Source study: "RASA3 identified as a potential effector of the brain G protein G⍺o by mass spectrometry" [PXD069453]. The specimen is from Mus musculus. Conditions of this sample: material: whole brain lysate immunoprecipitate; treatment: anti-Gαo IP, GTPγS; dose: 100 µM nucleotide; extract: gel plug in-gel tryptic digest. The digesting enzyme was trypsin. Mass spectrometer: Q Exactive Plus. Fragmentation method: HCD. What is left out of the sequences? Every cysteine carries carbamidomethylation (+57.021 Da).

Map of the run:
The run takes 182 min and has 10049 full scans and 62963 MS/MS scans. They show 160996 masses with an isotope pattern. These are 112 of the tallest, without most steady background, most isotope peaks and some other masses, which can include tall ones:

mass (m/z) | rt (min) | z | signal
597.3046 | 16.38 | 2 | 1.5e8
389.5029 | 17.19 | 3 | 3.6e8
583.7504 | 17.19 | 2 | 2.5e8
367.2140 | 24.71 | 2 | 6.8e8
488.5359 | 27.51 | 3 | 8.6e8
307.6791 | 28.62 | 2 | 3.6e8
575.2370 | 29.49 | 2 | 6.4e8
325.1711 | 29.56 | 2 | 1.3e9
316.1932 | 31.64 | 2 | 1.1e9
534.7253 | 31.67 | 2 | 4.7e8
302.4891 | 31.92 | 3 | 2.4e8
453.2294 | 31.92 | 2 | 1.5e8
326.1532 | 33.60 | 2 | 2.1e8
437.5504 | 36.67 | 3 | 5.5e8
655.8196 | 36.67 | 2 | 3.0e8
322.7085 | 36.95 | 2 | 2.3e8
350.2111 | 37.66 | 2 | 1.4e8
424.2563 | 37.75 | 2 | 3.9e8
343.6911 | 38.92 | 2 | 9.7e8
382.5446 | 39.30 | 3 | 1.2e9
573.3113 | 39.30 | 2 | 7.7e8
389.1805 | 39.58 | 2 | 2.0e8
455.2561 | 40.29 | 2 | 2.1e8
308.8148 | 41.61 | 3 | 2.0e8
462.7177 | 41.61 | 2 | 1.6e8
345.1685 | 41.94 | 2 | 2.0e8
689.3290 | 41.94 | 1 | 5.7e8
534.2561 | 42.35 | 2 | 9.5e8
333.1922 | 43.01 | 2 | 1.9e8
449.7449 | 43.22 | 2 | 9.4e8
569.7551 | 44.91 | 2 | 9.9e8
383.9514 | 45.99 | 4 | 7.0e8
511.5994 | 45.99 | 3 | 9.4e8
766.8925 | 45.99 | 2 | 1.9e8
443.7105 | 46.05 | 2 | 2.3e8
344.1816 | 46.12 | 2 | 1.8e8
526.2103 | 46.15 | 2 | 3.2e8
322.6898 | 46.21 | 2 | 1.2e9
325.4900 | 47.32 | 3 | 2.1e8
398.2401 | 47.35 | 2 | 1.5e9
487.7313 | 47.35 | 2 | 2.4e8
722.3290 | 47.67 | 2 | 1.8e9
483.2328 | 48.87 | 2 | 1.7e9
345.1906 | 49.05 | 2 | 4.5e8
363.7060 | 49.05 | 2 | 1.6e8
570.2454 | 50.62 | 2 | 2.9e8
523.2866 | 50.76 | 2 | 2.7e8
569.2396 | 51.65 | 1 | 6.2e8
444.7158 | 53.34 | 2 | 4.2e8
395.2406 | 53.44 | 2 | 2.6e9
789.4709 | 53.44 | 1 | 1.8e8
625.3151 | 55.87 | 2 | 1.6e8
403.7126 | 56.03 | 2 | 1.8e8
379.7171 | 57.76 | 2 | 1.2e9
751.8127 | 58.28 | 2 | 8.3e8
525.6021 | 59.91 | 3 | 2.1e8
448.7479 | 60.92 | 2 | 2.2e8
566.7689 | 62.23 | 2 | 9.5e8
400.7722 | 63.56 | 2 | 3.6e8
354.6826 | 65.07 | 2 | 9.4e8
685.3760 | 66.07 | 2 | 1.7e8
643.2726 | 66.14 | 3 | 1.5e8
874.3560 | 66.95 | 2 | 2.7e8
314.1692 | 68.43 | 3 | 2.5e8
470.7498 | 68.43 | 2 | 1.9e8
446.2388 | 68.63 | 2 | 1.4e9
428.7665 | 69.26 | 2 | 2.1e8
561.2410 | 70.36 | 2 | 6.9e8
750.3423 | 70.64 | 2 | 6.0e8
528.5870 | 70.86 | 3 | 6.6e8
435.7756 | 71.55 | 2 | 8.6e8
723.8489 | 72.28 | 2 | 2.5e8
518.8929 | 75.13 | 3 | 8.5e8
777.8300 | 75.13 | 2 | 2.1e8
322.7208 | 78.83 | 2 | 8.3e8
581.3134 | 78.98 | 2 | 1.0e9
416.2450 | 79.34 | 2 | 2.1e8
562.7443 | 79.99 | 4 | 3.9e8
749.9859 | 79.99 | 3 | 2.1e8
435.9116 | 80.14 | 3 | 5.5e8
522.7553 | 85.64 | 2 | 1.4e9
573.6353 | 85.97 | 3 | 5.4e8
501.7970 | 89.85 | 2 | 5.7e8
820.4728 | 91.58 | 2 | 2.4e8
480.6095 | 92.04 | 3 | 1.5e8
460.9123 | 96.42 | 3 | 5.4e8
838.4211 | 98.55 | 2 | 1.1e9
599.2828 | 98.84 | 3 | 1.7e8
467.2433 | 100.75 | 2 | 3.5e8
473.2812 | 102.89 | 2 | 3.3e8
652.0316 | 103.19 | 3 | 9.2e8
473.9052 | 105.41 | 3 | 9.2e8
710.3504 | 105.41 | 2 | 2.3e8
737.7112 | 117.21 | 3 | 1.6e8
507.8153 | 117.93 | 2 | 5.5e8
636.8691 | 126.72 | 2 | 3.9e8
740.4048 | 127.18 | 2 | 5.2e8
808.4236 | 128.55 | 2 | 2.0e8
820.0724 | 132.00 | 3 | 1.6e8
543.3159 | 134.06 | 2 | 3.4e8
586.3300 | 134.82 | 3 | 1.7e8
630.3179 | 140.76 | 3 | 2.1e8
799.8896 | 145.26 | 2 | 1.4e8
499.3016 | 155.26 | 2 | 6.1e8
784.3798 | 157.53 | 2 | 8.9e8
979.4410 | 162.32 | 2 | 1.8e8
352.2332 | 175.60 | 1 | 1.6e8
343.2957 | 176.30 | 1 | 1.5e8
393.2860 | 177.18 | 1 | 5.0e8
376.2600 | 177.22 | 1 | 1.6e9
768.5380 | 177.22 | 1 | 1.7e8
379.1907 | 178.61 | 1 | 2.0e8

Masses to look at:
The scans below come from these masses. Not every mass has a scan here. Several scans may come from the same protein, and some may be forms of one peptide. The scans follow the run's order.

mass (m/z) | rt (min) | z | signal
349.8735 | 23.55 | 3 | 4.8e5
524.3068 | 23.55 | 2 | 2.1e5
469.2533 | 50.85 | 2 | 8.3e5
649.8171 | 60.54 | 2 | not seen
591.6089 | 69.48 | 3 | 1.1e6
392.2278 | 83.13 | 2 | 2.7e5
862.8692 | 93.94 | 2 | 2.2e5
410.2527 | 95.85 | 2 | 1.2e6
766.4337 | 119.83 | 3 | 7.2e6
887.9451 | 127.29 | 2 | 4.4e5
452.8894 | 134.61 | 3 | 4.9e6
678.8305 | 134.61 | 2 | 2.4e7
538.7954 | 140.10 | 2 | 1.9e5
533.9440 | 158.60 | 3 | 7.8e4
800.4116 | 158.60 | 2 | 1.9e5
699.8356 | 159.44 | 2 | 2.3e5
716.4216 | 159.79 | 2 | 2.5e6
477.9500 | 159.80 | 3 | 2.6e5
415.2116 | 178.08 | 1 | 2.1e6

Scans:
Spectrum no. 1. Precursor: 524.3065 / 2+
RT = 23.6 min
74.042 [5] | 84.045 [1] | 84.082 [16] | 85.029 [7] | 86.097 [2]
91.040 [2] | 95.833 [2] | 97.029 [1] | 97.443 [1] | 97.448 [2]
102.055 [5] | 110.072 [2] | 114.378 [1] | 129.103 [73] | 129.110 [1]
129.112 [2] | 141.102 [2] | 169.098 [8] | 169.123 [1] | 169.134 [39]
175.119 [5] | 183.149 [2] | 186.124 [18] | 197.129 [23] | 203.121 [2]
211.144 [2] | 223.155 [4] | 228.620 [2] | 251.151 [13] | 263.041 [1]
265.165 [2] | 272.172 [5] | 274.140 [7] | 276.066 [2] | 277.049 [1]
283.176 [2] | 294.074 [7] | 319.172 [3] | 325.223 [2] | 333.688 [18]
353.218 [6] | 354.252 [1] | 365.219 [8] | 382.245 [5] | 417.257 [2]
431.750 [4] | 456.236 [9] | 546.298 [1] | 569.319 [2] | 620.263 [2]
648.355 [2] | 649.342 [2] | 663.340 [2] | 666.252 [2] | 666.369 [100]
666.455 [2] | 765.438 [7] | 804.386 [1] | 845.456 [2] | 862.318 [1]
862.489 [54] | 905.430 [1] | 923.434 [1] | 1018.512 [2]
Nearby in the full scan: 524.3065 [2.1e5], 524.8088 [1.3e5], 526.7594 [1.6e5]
Annotated peaks: y1 at 175.119 | y3 at 319.172 | y4 at 456.236 | y5 at 569.319 | y6 at 666.369 | y6++ at 333.688 | y7 at 765.438 | y8 at 862.489 | y8++ at 431.750 | b2 at 186.124 | b3 at 283.176 | b4 at 382.245 | y6-H2O at 648.355 | y6-NH3 at 649.342 | y8-NH3 at 845.456 | b2-NH3 at 169.098 | b3-H2O at 265.165 | a4 at 354.252 | internal PV-CO at 169.134 | internal PI-CO at 183.149 | internal PV at 197.129 | internal PI at 211.144 | internal IH-CO at 223.155 | internal IH at 251.151 | internal KPV at 325.223 | immonium K-NH3 at 84.082 | immonium L/I at 86.097 | immonium H at 110.072 | immonium R at 129.112
Peptide matches:
  GKPVPIHGSR, 99%

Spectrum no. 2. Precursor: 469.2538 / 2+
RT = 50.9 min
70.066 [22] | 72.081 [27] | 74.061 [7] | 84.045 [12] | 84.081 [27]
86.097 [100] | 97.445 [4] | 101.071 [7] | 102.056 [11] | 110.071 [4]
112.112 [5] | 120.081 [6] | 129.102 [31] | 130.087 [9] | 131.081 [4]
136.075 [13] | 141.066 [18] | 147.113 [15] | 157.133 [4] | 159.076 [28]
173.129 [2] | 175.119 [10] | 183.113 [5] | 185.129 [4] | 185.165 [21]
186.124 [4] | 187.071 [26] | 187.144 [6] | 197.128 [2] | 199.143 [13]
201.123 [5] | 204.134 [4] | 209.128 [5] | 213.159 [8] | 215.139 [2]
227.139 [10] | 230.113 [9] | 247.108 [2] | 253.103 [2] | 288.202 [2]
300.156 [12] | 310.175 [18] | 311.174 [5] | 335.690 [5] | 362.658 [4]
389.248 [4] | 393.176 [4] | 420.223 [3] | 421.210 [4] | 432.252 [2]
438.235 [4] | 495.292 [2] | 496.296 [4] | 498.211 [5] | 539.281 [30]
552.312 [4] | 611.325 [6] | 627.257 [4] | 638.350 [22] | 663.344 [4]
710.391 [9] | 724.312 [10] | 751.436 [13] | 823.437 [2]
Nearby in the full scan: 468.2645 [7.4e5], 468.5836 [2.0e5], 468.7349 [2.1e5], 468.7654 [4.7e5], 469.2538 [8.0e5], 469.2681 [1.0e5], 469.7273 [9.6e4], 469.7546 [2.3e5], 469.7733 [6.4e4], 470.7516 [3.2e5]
Annotated peaks: y1 at 147.113 | y2 at 310.175 | y3 at 438.235 | y4 at 539.281 | y5 at 638.350 | y6 at 751.436 | b2 at 187.071 | b3 at 300.156 | y1-H2O at 129.102 | y1-NH3 at 130.087 | y3-H2O at 420.223 | y3-NH3 at 421.210 | a2 at 159.076 | internal VT-CO at 173.129 | internal VT-H2O at 183.113 | internal LV-CO at 185.165 | internal VT at 201.123 | internal LV at 213.159 | internal TQ at 230.113 | internal TQY at 393.176 | immonium V at 72.081 | immonium T at 74.061 | immonium E-H2O at 84.045 | immonium K-NH3 at 84.081 | immonium L/I at 86.097 | immonium Q at 101.071 | immonium E at 102.056 | immonium Y at 136.075
Peptide matches:
  GELVTQYK, 99%

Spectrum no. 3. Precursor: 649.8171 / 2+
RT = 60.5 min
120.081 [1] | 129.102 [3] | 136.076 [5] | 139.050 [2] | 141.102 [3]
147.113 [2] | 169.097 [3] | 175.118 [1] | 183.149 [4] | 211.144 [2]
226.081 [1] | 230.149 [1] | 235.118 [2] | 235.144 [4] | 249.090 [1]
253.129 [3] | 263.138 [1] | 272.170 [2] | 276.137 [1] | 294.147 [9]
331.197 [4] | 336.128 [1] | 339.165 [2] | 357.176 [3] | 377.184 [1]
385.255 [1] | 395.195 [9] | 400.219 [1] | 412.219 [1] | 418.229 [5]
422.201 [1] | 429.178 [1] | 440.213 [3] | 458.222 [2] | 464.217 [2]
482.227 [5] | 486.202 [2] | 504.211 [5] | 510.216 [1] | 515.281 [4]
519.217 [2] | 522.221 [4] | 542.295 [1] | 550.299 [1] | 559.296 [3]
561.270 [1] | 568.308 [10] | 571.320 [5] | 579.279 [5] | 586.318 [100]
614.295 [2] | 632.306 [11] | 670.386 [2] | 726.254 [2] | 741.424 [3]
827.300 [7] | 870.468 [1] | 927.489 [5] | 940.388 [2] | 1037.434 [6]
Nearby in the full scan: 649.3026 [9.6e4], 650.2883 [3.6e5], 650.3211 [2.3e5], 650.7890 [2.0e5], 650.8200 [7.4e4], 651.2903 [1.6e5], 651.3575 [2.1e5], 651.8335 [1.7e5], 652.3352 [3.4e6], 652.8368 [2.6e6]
Annotated peaks: y1 at 175.118 | y2 at 272.170 | y3 at 385.255 | y5 at 571.320 | y6 at 670.386 | y7 at 741.424 | y8 at 870.468 | y9 at 927.489 | b2-H2O at 139.050 | b3-H2O at 226.081
Peptide matches:
  [+42.0106]-GGSQGEAVGELPR, 35%
  something else, 65%

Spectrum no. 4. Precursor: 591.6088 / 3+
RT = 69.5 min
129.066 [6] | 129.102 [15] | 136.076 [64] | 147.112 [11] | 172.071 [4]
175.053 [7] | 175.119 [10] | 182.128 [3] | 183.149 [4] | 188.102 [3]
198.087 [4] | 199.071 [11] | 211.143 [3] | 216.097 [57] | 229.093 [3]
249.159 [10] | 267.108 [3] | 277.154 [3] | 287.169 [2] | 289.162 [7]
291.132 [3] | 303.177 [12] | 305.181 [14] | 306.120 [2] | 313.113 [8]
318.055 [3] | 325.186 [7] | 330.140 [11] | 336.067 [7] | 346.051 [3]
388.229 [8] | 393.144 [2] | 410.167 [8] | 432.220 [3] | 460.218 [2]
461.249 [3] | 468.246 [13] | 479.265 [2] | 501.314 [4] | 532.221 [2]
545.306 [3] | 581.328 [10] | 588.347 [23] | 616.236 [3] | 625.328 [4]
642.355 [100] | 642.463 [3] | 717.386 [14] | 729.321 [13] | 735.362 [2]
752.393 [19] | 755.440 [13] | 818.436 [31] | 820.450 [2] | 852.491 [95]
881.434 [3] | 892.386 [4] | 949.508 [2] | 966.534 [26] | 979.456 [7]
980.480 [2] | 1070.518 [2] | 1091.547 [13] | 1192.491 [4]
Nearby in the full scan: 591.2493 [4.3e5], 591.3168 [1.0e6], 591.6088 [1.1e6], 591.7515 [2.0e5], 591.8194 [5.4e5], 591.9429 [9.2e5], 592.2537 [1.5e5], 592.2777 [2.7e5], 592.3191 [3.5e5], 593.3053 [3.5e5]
Annotated peaks: y1 at 147.112 | y3 at 305.181 | y4 at 468.246 | y5 at 581.328 | y7 at 752.393 | y8 at 881.434 | b2 at 277.154 | b6 at 729.321 | b7 at 892.386 | b10 at 1192.491 | y1-H2O at 129.102 | y3-H2O at 287.169 | y7-NH3 at 735.362 | y8-H2O++ at 432.220 | a2 at 249.159 | immonium Y at 136.076
Peptide matches:
  YLEHGEYEGNLYGTK, 99%

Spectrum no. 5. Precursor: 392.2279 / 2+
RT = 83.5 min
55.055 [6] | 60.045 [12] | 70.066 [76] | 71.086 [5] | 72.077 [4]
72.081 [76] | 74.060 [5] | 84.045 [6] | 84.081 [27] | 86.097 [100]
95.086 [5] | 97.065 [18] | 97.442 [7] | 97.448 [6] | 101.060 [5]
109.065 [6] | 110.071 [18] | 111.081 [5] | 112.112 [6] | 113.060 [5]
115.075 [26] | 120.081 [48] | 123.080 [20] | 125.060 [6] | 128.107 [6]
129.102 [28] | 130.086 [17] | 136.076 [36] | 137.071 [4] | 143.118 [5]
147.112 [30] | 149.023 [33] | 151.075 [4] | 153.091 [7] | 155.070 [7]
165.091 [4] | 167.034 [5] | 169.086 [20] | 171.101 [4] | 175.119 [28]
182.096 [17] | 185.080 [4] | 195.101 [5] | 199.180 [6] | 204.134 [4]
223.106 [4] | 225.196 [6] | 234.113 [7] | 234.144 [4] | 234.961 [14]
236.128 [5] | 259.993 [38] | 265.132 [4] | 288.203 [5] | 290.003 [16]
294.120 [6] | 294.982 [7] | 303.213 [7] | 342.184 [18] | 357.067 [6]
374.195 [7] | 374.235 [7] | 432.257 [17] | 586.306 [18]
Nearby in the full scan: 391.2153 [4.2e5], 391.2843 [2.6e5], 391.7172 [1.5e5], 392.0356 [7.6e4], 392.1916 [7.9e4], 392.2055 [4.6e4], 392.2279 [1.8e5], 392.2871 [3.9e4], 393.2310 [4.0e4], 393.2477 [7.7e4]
Annotated peaks: -
Peptide matches: no reliable match

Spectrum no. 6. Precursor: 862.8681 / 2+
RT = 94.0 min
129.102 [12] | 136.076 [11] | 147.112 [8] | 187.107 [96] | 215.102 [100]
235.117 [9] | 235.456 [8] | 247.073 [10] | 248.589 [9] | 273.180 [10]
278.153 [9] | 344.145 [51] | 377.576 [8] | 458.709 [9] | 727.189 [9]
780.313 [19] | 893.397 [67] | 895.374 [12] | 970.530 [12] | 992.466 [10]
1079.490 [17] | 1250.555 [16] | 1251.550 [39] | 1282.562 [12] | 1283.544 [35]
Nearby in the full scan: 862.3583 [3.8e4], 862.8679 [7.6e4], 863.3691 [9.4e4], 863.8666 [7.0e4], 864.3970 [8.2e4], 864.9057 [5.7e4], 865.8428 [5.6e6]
Annotated peaks: y1 at 147.112 | y2 at 278.153 | y6 at 780.313 | y7 at 893.397 | y8 at 992.466 | y9 at 1079.490 | y11 at 1250.555 | b2 at 215.102 | b3 at 344.145 | y1-H2O at 129.102 | a2 at 187.107
Peptide matches:
  DVEMGNSVIEEN[+0.9840]EMK, 90%

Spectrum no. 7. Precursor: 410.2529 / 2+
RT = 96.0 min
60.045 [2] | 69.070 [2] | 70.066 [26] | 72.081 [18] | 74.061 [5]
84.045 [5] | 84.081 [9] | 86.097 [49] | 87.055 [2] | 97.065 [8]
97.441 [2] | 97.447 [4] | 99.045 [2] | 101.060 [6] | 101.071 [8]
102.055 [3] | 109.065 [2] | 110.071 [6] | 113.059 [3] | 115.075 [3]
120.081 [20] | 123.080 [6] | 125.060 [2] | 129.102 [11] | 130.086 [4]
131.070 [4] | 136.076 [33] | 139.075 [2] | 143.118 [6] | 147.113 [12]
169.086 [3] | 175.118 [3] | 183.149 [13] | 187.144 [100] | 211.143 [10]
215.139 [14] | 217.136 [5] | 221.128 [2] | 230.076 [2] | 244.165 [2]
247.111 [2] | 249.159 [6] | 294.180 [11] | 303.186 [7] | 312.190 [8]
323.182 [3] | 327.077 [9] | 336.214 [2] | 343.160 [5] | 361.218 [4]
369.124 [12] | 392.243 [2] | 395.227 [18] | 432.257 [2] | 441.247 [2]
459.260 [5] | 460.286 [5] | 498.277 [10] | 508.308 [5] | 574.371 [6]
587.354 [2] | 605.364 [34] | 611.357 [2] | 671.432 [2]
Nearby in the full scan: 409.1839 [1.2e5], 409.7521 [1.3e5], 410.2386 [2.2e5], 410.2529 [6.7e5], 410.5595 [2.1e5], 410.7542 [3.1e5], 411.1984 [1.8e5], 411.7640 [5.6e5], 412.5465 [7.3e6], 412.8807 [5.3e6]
Annotated peaks: y1 at 147.113 | y2 at 294.180 | y3 at 395.227 | y4 at 508.308 | y5 at 605.364 | y5++ at 303.186 | b2 at 215.139 | b3 at 312.190 | y1-H2O at 129.102 | y1-NH3 at 130.086 | y5-H2O at 587.354 | a1 at 74.061 | a2 at 187.144 | internal LP-CO at 183.149 | internal LP at 211.143 | internal PITF at 459.260 | immonium P at 70.066 | immonium K-NH3 at 84.081 | immonium L/I at 86.097 | immonium F at 120.081
Peptide matches:
  TLPITFK, 98%

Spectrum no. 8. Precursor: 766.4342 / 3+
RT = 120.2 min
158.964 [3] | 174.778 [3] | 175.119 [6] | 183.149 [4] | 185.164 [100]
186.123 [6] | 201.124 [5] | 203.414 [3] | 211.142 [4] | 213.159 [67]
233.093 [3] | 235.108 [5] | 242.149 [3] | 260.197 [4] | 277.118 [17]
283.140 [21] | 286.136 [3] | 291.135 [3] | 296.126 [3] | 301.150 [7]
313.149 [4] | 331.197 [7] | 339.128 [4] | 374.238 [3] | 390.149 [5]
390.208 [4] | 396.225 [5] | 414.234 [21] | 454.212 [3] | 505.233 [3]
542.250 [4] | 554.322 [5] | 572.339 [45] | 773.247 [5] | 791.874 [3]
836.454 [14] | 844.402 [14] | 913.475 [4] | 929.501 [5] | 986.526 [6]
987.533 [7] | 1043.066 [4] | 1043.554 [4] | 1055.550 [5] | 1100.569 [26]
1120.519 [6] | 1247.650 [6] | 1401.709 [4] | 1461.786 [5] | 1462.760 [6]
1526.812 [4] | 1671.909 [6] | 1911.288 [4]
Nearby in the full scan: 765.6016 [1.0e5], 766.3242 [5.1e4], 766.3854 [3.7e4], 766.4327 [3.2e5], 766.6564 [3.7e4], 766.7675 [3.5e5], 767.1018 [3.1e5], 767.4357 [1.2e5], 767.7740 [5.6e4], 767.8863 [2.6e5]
Annotated peaks: y2 at 260.197 | y3 at 374.238 | y5 at 572.339 | y9 at 1100.569 | y10 at 1247.650 | y14 at 1671.909 | y14++ at 836.454 | y17++ at 986.526 | y18++ at 1043.066 | b2 at 213.159 | y5-H2O at 554.322 | a2 at 185.164 | internal PI-CO at 183.149 | internal GK at 186.123 | internal PI at 211.142 | internal N[+0.9840]GK at 301.150 | internal PTN at 313.149 | internal IN[+0.9840]GK at 414.234
Peptide matches:
  LVIN[+0.9840]GKPITIFQERDPTNIK, 40%
  something else, 60%

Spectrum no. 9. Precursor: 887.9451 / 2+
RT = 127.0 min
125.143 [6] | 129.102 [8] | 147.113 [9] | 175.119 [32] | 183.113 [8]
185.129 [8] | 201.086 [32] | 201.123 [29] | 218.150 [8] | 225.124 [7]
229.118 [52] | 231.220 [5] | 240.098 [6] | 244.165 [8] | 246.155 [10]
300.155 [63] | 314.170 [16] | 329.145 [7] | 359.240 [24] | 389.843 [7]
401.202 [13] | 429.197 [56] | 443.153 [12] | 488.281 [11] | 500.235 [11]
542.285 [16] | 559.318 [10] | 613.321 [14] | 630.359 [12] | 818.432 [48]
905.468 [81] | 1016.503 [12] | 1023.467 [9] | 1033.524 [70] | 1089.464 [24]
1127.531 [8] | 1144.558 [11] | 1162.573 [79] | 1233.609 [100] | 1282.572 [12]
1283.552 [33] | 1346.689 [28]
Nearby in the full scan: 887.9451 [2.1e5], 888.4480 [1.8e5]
Annotated peaks: y1 at 175.119 | y2 at 246.155 | y3 at 359.240 | y4 at 488.281 | y5 at 559.318 | y6 at 630.359 | y8 at 818.432 | y9 at 905.468 | y10 at 1033.524 | y11 at 1162.573 | y12 at 1233.609 | y13 at 1346.689 | b2 at 229.118 | b3 at 300.155 | b4 at 429.197 | b5 at 542.285 | b6 at 613.321 | y8-NH3++ at 401.202 | y10-NH3 at 1016.503 | y11-H2O at 1144.558 | b11-H2O at 1127.531 | a2 at 201.123 | internal LA at 185.129 | internal AE at 201.086 | internal LAE at 314.170 | internal AEQ at 329.145
Peptide matches:
  DLAELAEQSSTAAELAR, 99%

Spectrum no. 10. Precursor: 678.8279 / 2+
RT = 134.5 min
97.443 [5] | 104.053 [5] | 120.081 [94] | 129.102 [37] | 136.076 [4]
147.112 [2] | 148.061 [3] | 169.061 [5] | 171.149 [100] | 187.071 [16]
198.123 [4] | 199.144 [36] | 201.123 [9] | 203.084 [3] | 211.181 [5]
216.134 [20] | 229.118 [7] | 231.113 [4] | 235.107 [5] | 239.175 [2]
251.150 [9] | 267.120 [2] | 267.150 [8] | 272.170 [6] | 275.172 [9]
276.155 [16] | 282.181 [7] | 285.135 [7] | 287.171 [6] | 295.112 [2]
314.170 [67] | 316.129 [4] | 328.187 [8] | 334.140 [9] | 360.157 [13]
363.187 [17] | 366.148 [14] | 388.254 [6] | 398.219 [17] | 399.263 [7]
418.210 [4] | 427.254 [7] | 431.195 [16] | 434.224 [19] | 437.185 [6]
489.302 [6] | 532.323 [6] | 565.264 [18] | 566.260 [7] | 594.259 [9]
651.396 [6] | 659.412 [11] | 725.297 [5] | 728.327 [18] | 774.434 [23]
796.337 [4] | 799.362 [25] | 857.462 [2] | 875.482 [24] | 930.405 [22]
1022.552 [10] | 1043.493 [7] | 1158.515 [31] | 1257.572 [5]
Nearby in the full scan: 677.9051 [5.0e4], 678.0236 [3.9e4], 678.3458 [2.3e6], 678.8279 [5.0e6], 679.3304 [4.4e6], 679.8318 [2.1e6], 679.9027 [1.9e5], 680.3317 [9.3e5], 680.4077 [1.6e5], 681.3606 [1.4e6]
Annotated peaks: y1 at 148.061 | y2 at 276.155 | y3 at 363.187 | y4 at 434.224 | y5 at 565.264 | y6 at 728.327 | y7 at 799.362 | y8 at 930.405 | y9 at 1043.493 | y10 at 1158.515 | y11 at 1257.572 | b2 at 199.144 | b3 at 314.170 | b4 at 427.254 | a2 at 171.149 | a4 at 399.263 | internal SK-H2O at 198.123 | internal DL-CO at 201.123 | internal MA at 203.084 | internal SK at 216.134 | internal DL at 229.118 | internal AY at 235.107 | internal ASK at 287.171 | internal YM at 295.112 | internal VDL at 328.187 | internal DLM at 360.157 | internal MAY at 366.148 | internal MASK at 418.210 | internal DLMA at 431.195 | internal AYMA at 437.185 | immonium M at 104.053 | immonium Y at 136.076
Peptide matches:
  VVDLMAYMASKE, 99%

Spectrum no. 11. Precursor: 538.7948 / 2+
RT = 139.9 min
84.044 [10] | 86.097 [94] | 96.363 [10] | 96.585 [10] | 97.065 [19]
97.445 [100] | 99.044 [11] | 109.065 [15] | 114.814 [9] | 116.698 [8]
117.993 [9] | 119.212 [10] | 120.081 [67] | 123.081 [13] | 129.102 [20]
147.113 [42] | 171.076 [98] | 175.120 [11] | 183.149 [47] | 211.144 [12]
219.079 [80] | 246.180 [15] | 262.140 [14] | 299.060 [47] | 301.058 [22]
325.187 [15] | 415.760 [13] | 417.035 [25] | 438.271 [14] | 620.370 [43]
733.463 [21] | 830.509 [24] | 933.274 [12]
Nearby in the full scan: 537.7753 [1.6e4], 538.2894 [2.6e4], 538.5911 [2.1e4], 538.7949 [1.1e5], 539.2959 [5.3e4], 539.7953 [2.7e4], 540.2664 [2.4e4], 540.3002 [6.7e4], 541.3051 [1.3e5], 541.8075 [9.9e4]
Annotated peaks: -
Peptide matches: no peptide assigned

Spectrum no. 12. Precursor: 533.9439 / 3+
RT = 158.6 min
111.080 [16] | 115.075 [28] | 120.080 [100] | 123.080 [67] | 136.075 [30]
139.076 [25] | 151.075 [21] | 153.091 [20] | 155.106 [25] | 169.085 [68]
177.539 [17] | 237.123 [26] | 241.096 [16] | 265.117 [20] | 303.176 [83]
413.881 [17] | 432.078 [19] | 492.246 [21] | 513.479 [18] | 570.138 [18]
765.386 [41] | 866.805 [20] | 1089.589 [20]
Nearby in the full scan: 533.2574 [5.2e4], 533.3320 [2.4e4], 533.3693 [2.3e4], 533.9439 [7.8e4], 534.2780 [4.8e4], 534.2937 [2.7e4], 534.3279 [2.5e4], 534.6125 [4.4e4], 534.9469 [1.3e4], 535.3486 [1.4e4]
Annotated peaks: y2 at 303.176 | y6 at 765.386 | b2 at 265.117 | b4 at 492.246 | a2 at 237.123 | immonium F at 120.080 | immonium Y at 136.075
Peptide matches:
  TYINPFVSFIDQR, 90%

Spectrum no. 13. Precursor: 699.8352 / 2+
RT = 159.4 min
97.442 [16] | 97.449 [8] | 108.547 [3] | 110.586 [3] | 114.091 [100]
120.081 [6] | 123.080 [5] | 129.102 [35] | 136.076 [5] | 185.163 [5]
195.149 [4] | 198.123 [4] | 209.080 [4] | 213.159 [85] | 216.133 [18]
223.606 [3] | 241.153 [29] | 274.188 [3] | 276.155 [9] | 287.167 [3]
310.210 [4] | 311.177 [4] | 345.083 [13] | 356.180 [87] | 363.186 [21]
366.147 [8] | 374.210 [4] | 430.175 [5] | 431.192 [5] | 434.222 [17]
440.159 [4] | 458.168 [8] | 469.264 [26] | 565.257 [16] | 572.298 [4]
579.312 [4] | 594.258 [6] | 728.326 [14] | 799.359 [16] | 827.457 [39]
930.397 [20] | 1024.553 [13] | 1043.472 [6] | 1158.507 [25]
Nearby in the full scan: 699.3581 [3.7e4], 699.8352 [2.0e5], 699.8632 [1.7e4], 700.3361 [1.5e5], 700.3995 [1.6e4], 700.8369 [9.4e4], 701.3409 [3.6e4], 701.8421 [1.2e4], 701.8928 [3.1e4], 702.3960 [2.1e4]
Compared with scan 10, this peptide measures about 42.01 Da heavier. Shared peaks include scan 10's y3, y4, y5, y6, y7, y8, y9 and y10. Moved by the same mass: scan 10's b2 to 241.153, b3 to 356.180, b4 to 469.264.
Annotated peaks: y2 at 276.155 | y3 at 363.186 | y4 at 434.222 | y5 at 565.257 | y6 at 728.326 | y7 at 799.359 | y8 at 930.397 | y9 at 1043.472 | y10 at 1158.507 | b2 at 241.153 | b3 at 356.180 | b4 at 469.264 | a1 at 114.091 | a2 at 213.159 | internal SK-H2O at 198.123 | internal SK at 216.133 | internal MAY at 366.147 | internal DLMA at 431.192 | immonium Y at 136.076
Peptide matches:
  [+42.0106]-VVDLMAYMASKE, 85%
  something else, 15%

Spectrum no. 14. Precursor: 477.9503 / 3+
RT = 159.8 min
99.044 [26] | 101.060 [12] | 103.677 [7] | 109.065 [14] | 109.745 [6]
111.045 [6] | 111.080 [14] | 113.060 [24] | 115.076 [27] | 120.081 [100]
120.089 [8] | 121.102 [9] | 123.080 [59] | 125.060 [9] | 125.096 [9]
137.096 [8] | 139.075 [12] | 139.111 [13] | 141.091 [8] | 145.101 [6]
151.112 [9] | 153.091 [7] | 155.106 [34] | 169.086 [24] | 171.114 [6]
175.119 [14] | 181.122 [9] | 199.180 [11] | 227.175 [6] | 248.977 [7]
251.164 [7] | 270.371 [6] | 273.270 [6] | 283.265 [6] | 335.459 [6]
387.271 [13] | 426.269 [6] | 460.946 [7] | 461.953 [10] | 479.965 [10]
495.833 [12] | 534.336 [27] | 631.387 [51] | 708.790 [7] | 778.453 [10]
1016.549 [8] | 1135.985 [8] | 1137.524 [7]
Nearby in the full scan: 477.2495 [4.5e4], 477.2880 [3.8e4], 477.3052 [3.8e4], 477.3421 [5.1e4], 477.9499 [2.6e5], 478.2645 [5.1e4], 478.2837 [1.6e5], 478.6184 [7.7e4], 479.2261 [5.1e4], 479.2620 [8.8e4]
Annotated peaks: y1 at 175.119 | y3 at 387.271 | y4 at 534.336 | y5 at 631.387 | y6 at 778.453 | b2 at 227.175 | b4 at 426.269 | a2 at 199.180 | immonium F at 120.081
Peptide matches:
  ILQAVEFPFLVR, 99%

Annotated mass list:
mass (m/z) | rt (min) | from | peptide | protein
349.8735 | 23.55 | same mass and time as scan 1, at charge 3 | GKPVPIHGSR | Cnp
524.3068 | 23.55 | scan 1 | GKPVPIHGSR | Cnp
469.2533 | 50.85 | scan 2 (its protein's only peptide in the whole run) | GELVTQYK | Dgkg (rests on one peptide)
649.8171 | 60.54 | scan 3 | [+42.0106]-GGSQGEAVGELPR (only a guess) | Cnp, if the peptide is right
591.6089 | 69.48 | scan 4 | YLEHGEYEGNLYGTK | Pals2
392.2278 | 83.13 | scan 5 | no label | -
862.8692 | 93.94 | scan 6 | DVEMGNSVIEEN[+0.9840]EMK | Slc1a3
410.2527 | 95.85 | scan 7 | TLPITFK | Slc1a3 (or a close relative)
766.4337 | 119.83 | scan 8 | LVIN[+0.9840]GKPITIFQERDPTNIK (only a guess) | Gapdh, if the peptide is right
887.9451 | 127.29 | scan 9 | DLAELAEQSSTAAELAR | Mpp2
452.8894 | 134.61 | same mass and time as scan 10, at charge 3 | VVDLMAYMASKE | Gapdh
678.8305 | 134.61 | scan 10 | VVDLMAYMASKE | Gapdh
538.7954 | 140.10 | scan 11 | no label | -
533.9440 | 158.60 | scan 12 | TYINPFVSFIDQR | Sec24b
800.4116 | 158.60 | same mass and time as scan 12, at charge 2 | TYINPFVSFIDQR | Sec24b
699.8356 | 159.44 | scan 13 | [+42.0106]-VVDLMAYMASKE | Gapdh
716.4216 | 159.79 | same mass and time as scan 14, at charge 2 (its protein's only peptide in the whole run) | ILQAVEFPFLVR | Prkacb (rests on one peptide)
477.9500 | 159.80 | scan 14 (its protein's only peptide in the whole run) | ILQAVEFPFLVR | Prkacb (rests on one peptide)
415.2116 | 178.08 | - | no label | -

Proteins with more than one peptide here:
- Scans 6 and 7: 2 peptides of Excitatory amino acid transporter 1 (Slc1a3, P56564). These scans cover residues 368-374 and 506-520 of its 543 residues. 1 of the peptides could also come from a close relative.